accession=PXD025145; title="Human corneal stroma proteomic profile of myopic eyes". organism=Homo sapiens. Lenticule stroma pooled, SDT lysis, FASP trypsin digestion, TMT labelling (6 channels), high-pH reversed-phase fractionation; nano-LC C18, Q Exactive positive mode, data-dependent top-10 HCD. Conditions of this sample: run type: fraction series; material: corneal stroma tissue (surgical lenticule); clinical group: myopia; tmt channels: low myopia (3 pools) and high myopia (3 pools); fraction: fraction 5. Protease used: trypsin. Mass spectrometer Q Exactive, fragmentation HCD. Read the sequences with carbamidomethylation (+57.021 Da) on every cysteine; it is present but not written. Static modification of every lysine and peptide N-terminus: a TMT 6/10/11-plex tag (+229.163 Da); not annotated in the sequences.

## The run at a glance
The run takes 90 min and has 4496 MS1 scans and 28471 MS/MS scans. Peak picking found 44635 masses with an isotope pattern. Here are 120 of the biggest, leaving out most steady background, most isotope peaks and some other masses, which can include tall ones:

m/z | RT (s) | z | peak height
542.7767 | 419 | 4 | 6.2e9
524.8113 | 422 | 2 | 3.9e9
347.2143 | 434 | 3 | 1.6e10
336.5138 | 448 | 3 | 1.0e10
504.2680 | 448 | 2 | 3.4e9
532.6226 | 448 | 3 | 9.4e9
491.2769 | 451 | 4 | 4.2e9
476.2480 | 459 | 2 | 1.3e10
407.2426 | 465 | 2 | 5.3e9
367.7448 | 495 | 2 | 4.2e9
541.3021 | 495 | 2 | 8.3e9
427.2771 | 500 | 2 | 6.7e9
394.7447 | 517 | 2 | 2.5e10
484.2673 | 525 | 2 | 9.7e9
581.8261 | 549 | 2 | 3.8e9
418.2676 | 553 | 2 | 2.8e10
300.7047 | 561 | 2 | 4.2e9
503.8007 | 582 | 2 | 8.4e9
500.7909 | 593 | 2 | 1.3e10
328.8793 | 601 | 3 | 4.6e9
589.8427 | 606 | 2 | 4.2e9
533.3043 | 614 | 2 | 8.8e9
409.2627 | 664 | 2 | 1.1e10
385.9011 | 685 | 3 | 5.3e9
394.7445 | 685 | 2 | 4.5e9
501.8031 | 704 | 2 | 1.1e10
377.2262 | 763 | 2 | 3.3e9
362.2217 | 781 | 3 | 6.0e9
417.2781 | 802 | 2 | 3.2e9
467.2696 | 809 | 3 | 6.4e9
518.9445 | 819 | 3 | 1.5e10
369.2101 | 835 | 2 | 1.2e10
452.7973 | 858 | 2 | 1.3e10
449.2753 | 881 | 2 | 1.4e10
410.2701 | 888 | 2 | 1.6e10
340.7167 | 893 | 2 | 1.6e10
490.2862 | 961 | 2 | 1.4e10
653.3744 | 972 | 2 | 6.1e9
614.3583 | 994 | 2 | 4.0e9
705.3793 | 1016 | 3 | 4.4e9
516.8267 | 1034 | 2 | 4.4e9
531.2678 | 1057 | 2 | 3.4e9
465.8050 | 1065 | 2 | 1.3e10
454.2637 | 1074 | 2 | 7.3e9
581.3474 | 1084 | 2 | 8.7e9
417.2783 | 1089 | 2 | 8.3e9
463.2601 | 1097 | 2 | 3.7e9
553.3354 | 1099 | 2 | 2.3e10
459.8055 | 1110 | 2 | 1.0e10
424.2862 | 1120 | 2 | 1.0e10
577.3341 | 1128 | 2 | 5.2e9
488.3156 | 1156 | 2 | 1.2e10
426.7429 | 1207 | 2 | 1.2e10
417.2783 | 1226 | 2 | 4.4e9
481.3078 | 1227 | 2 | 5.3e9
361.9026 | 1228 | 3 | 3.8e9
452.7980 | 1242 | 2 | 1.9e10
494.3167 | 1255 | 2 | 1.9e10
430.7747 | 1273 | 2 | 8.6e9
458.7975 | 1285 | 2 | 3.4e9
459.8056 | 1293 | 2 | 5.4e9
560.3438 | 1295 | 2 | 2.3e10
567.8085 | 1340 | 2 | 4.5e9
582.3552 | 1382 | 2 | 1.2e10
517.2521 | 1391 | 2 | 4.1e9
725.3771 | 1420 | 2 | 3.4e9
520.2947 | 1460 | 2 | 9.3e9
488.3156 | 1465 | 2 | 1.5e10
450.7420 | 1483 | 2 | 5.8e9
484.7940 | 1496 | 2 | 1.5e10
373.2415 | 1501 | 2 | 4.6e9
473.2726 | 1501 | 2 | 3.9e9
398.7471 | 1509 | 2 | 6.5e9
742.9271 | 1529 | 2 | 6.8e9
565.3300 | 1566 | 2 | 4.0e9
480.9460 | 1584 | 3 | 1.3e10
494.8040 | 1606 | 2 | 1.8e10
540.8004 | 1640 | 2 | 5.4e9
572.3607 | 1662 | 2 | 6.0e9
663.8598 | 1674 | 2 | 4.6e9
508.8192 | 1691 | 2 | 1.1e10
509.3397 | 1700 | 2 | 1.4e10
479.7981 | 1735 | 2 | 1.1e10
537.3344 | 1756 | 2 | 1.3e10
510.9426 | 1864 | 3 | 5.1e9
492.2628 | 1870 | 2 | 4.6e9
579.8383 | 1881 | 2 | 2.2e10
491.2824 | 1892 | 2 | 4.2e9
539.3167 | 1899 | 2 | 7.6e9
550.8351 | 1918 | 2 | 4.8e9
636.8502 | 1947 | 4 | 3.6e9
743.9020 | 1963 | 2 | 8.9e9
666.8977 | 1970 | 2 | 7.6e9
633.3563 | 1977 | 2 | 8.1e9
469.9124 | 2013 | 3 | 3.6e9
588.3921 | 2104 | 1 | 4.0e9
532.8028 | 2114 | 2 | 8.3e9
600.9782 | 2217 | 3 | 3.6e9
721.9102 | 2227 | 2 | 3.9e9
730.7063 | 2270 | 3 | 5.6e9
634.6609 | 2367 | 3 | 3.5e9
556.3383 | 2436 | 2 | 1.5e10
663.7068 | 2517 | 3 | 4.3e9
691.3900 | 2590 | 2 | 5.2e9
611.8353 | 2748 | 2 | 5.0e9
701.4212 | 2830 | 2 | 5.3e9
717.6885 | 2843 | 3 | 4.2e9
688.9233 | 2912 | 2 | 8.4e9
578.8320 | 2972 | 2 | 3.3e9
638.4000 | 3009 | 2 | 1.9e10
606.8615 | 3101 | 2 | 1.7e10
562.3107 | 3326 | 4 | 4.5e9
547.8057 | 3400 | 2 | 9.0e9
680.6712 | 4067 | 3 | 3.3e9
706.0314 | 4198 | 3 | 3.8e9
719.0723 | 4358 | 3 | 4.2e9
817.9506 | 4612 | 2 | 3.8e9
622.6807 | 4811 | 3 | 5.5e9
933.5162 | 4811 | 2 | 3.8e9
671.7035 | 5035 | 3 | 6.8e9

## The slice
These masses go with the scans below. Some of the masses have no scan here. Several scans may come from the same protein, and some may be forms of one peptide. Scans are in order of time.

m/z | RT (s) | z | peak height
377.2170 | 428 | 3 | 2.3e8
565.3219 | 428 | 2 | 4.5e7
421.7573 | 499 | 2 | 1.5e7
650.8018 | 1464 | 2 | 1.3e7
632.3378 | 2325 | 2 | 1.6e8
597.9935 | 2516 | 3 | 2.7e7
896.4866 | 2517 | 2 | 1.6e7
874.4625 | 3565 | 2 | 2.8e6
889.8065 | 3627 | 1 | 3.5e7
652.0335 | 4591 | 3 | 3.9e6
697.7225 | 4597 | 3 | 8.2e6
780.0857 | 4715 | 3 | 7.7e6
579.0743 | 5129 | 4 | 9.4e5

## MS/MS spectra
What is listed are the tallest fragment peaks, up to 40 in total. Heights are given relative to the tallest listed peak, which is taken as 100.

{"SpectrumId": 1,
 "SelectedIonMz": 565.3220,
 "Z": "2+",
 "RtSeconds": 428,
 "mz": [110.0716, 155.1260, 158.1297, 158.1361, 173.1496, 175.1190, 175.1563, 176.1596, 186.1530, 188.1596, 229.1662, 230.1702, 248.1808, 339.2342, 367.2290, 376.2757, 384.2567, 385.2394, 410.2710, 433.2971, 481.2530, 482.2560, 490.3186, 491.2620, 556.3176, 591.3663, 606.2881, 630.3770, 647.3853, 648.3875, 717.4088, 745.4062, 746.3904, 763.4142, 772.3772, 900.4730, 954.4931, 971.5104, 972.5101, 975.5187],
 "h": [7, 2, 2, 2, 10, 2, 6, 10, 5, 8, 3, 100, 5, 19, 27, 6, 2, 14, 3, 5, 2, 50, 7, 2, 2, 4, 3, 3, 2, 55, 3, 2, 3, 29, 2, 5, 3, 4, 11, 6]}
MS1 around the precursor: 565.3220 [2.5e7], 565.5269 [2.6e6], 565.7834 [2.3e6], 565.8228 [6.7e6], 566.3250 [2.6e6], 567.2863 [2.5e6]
Best candidate: HN[Deamidated]GTGGK
Match probability: 99%
Not ruled out: none
From: Peptidyl-prolyl cis-trans isomerase A (PPIA, P62937) (or a close relative)
Ion assignments:
- 110.0716: immonium H
- 230.1702: cleaved tag
- 339.2342: a1
- 367.2290: b1
- 376.2757: y1
- 433.2971: y2
- 482.2560: b2
- 490.3186: y3
- 556.3176: p-H2O 2+
- 591.3663: y4
- 630.3770: y5-H2O
- 648.3875: y5
- 745.4062: y6-H2O
- 746.3904: y6-NH3
- 763.4142: y6

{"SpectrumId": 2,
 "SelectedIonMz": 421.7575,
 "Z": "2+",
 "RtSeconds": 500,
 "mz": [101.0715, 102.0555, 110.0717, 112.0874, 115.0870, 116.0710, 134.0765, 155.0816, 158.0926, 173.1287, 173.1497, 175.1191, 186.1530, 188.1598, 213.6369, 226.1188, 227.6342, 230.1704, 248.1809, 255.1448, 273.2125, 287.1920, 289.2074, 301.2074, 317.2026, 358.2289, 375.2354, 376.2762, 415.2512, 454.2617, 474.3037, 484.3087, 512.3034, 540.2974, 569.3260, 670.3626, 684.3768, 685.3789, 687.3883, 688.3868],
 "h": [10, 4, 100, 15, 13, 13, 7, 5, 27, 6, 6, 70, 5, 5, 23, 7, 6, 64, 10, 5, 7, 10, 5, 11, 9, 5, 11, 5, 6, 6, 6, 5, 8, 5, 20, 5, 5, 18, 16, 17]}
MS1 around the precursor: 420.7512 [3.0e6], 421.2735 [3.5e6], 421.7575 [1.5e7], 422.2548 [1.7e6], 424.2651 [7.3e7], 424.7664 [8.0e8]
Best candidate: GAGPGVR
Match probability: 90%
Not ruled out: none
From: Sterol 26-hydroxylase, mitochondrial (CYP27A1, Q02318) (or a close relative)
Ion assignments:
- 112.0874: immonium R-NH3
- 158.0926: y1-NH3
- 175.1191: y1
- 226.1188: internal-AGP
- 230.1704: cleaved tag
- 287.1920: b1
- 358.2289: b2
- 415.2512: b3
- 484.3087: a4
- 512.3034: b4
- 569.3260: b5

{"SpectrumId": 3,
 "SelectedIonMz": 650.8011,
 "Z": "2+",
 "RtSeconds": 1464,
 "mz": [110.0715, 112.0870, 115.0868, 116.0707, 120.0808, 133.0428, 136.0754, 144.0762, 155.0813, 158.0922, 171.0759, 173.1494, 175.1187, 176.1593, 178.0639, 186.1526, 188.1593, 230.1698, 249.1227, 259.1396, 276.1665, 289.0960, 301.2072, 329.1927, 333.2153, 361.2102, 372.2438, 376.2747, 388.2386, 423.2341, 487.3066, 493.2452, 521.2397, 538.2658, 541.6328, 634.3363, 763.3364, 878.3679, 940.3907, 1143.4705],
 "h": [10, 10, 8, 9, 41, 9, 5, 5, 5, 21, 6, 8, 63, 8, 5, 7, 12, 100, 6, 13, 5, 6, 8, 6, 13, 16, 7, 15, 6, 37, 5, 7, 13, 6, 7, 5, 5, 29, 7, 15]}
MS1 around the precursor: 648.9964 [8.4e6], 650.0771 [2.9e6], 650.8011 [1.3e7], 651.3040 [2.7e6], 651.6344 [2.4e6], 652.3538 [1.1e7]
Best candidate: MCQGGDFTR
Match probability: 99%
Not ruled out: none
From: Peptidyl-prolyl cis-trans isomerase A (PPIA, P62937) (or a close relative)
Ion assignments:
- 112.0870: immonium R-NH3
- 120.0808: immonium F
- 133.0428: immonium C(cam)
- 158.0922: y1-NH3
- 175.1187: y1
- 230.1698: cleaved tag
- 249.1227: internal-FT
- 259.1396: y2-NH3
- 276.1665: y2
- 289.0960: internal-CQ
- 333.2153: a1
- 361.2102: b1
- 423.2341: y3
- 493.2452: a2
- 521.2397: b2
- 538.2658: y4
- 763.3364: b5
- 878.3679: b6
- 940.3907: y8

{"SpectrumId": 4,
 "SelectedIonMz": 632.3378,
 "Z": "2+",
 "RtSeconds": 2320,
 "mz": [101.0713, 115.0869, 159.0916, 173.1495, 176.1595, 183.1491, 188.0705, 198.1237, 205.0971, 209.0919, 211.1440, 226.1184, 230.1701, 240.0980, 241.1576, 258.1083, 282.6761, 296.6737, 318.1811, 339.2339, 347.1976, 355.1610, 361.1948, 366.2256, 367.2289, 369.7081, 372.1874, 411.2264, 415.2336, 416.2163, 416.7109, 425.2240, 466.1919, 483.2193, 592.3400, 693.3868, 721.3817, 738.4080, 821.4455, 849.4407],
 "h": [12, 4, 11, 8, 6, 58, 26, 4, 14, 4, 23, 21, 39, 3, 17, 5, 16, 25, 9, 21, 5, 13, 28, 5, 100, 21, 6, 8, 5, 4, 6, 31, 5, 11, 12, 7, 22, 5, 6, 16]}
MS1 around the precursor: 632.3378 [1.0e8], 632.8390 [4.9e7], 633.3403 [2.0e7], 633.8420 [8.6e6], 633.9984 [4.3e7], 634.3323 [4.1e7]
Best candidate: HPQEQPLW
Match probability: 99%
Not ruled out: none
From: Proline-rich protein 4 (PRR4, Q16378)
Ion assignments:
- 101.0713: immonium Q
- 159.0916: immonium W
- 183.1491: internal-PL-CO
- 198.1237: internal-PQ-CO
- 205.0971: y1
- 211.1440: internal-PL
- 226.1184: internal-PQ
- 230.1701: cleaved tag
- 240.0980: internal-QE-H2O
- 258.1083: internal-QE
- 318.1811: y2
- 339.2339: a1
- 355.1610: internal-PQE
- 361.1948: b4 2+
- 367.2289: b1
- 415.2336: y3
- 416.2163: b5-H2O 2+
- 416.7109: b5-NH3 2+
- 425.2240: b5 2+
- 483.2193: internal-PQEQ
- 592.3400: b3
- 693.3868: a4
- 721.3817: b4
- 821.4455: a5
- 849.4407: b5

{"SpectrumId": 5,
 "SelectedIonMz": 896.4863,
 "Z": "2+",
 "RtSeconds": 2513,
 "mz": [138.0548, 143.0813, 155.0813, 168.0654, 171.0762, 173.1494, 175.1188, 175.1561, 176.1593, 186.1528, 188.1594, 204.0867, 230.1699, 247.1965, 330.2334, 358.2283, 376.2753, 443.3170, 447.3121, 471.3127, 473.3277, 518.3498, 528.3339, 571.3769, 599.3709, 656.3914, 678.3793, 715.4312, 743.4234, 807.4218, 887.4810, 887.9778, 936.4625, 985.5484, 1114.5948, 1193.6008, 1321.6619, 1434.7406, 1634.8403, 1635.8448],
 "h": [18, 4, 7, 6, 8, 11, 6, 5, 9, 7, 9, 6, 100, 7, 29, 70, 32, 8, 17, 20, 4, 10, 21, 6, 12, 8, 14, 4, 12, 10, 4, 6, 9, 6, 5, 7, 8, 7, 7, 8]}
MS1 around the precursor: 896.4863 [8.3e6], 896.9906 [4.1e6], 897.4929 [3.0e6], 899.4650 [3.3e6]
Best candidate: QLGAGSIEECAAK
Match probability: 99%
Not ruled out: none
From: Plasminogen (PLG, P00747)
Ion assignments:
- 143.0813: internal-AA
- 230.1699: cleaved tag
- 330.2334: a1
- 358.2283: b1
- 376.2753: y1
- 443.3170: a2
- 447.3121: y2
- 471.3127: b2
- 518.3498: y3
- 528.3339: b3
- 571.3769: a4
- 599.3709: b4
- 656.3914: b5
- 678.3793: y4
- 715.4312: a6
- 743.4234: b6
- 807.4218: y5
- 887.4810: p-H2O 2+
- 887.9778: p-NH3 2+
- 936.4625: y6
- 985.5484: b8
- 1114.5948: b9
- 1193.6008: y9
- 1321.6619: y11
- 1434.7406: y12

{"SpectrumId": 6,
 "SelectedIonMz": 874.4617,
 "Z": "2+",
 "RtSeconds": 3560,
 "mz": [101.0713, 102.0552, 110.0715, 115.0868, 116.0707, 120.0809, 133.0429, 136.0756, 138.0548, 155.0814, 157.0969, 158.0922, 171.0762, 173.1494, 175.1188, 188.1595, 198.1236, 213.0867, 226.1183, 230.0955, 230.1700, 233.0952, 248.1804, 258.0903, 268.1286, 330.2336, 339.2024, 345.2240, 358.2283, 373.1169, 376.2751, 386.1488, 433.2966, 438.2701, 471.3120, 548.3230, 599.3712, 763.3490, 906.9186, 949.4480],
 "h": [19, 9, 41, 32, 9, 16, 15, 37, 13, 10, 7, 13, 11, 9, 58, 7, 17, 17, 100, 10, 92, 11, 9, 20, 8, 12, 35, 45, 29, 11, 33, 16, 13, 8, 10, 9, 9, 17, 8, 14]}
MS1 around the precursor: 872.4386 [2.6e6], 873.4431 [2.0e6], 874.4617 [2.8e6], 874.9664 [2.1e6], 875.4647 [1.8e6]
Best candidate: QIQSLTCEVDGLR
Match probability: 70%
Not ruled out: none
From: Peripherin (PRPH, P41219), if the peptide is right
Ion assignments:
- 101.0713: immonium Q
- 102.0552: immonium E
- 133.0429: immonium C(cam)
- 158.0922: y1-NH3
- 175.1188: y1
- 230.1700: cleaved tag
- 330.2336: a1
- 345.2240: y3
- 358.2283: b1
- 471.3120: b2
- 599.3712: b3
- 949.4480: y8

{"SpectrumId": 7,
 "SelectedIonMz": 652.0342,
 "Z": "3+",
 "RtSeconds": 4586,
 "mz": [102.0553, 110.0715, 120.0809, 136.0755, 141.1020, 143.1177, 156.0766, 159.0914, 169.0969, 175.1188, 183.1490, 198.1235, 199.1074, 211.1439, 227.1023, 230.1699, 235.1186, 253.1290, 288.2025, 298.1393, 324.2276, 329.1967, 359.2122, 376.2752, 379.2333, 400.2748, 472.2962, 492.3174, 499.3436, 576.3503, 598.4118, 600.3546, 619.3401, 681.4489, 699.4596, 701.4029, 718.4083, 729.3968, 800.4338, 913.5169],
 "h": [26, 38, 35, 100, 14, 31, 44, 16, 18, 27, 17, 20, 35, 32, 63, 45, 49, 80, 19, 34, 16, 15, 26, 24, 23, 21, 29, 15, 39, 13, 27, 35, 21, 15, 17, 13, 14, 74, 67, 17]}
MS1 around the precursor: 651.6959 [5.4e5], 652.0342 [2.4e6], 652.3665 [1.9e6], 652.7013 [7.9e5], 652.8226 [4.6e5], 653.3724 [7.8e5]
Best candidate: ELQEALPEAPAPLLPH
Match probability: 99%
Not ruled out: none
From: Bcl-2-like protein 13 (BCL2L13, Q9BXK5)
Ion assignments:
- 102.0553: immonium E
- 110.0715: immonium H
- 156.0766: y1
- 230.1699: cleaved tag
- 235.1186: y2-H2O
- 253.1290: y2
- 298.1393: internal-PEA
- 324.2276: internal-PLL
- 359.2122: b1
- 379.2333: internal-PAPL
- 472.2962: b2
- 492.3174: internal-PAPLL
- 576.3503: y5
- 600.3546: b3
- 701.4029: a4
- 729.3968: b4
- 800.4338: b5
- 913.5169: b6

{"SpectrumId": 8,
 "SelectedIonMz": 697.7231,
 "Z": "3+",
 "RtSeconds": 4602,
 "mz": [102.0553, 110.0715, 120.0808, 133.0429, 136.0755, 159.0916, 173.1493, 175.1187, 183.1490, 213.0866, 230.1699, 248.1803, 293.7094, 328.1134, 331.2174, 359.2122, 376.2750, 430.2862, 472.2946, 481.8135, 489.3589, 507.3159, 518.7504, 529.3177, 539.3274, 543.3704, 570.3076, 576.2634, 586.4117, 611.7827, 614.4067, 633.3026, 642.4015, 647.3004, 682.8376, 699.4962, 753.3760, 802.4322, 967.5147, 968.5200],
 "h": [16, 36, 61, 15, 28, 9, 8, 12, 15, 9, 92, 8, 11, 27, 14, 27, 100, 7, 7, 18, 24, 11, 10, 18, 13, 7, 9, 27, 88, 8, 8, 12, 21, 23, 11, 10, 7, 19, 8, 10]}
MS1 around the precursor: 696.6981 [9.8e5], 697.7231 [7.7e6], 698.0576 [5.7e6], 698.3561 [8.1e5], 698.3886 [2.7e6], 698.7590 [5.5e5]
Best candidate: ELGICPDDAAVIPIK and a sodium ion in place of a proton (+21.982 Da), position not fixed by the fragments
Match probability: 90%
Not ruled out: none
From: Prolactin-inducible protein (PIP, P12273)
Ion assignments:
- 102.0553: immonium E
- 133.0429: immonium C(cam)
- 213.0866: internal-PD
- 230.1699: cleaved tag
- 293.7094: y3 2+
- 331.2174: a1
- 359.2122: b1
- 376.2750: y1
- 472.2946: b2
- 489.3589: y2
- 529.3177: b3
- 539.3274: y8 2+
- 586.4117: y3
- 614.4067: a4
- 642.4015: b4
- 699.4962: y4
- 802.4322: b5

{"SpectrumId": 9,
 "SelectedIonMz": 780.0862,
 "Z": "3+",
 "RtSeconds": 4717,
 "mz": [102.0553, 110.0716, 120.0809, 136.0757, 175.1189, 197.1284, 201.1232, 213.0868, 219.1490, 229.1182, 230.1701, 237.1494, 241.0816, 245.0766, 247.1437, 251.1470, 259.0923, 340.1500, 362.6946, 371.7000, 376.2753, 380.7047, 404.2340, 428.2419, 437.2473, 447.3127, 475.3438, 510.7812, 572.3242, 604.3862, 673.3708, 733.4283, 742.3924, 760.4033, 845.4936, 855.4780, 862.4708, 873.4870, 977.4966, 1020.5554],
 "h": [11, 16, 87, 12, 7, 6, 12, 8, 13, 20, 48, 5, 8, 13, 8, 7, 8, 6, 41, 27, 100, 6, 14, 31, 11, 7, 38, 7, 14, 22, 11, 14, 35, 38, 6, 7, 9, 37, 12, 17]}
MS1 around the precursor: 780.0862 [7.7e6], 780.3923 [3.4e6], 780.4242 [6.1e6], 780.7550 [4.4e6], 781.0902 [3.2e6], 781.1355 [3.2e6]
Best candidate: SSPATSLFVELDEEEVK
Match probability: 99%
Not ruled out: none
From: Bcl-2-like protein 13 (BCL2L13, Q9BXK5)
Ion assignments:
- 102.0553: immonium E
- 120.0809: immonium F
- 201.1232: internal-SL
- 219.1490: internal-FV-CO
- 229.1182: internal-VE
- 230.1701: cleaved tag
- 241.0816: internal-EE-H2O
- 245.0766: internal-DE
- 247.1437: internal-FV
- 259.0923: internal-EE
- 376.2753: y1
- 404.2340: b2
- 475.3438: y2
- 572.3242: b4
- 604.3862: y3
- 673.3708: b5
- 733.4283: y4
- 742.3924: b6-H2O
- 760.4033: b6
- 845.4936: a7
- 855.4780: b7-H2O
- 862.4708: y5
- 873.4870: b7
- 977.4966: y6
- 1020.5554: b8

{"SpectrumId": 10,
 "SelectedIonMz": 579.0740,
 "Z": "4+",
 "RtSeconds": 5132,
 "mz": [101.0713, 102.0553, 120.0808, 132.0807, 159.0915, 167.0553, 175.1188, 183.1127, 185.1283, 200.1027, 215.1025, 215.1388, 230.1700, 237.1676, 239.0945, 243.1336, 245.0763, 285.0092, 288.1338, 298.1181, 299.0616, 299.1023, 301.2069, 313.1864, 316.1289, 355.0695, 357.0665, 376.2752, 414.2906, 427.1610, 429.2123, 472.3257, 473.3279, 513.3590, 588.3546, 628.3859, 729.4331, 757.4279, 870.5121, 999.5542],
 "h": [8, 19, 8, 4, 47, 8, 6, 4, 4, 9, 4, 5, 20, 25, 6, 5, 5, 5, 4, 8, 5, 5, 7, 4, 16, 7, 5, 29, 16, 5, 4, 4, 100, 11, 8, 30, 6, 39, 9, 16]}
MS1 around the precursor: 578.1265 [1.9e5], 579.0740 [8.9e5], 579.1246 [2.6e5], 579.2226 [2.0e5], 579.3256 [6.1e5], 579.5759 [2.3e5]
Best candidate: ALVDELEWEIAQVDPK
Match probability: 99%
Not ruled out: none
From: Protein canopy homolog 2 (CNPY2, Q9Y2B0)
Ion assignments:
- 101.0713: immonium Q
- 102.0553: immonium E
- 159.0915: immonium W
- 185.1283: internal-IA
- 200.1027: internal-AQ
- 215.1025: internal-VD
- 215.1388: internal-EL-CO
- 230.1700: cleaved tag
- 237.1676: y2 2+
- 243.1336: internal-EL
- 245.0763: internal-DE
- 288.1338: internal-EW-CO
- 298.1181: internal-EW-H2O
- 301.2069: b1
- 313.1864: internal-IAQ
- 316.1289: internal-EW
- 376.2752: y1
- 414.2906: b2
- 429.2123: internal-LEW
- 473.3279: y2
- 513.3590: b3
- 588.3546: y3
- 628.3859: b4
- 729.4331: a5
- 757.4279: b5
- 870.5121: b6
- 999.5542: b7

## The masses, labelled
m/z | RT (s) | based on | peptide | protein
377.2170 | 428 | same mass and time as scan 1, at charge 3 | HN[Deamidated]GTGGK | PPIA (or a close relative)
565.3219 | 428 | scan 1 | HN[Deamidated]GTGGK | PPIA (or a close relative)
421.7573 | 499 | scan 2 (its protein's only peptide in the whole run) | GAGPGVR | CYP27A1 (or a close relative) (rests on one peptide)
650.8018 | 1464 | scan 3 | MCQGGDFTR | PPIA (or a close relative)
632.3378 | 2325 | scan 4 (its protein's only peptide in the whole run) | HPQEQPLW | PRR4 (rests on one peptide)
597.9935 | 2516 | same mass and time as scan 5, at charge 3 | QLGAGSIEECAAK | PLG
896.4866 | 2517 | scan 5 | QLGAGSIEECAAK | PLG
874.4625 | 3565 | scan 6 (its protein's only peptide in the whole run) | QIQSLTCEVDGLR (uncertain) | PRPH, if the peptide is right (rests on one peptide)
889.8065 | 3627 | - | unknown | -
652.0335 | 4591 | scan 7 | ELQEALPEAPAPLLPH | BCL2L13
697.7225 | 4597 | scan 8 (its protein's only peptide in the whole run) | ELGICPDDAAVIPIK, carrying a sodium ion in place of a proton (+21.982 Da) at an undetermined site | PIP (rests on one peptide)
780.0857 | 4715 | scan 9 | SSPATSLFVELDEEEVK | BCL2L13
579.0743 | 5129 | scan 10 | ALVDELEWEIAQVDPK | CNPY2

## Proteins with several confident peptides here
- Scans 1 and 3: 2 peptides of Peptidyl-prolyl cis-trans isomerase A (PPIA, P62937). These scans cover residues 61-76 of its 165 residues. Each could also come from a close relative.
- Scans 7 and 9: 2 peptides of Bcl-2-like protein 13 (BCL2L13, Q9BXK5). These scans cover residues 333-348 and 370-386 of its 485 residues.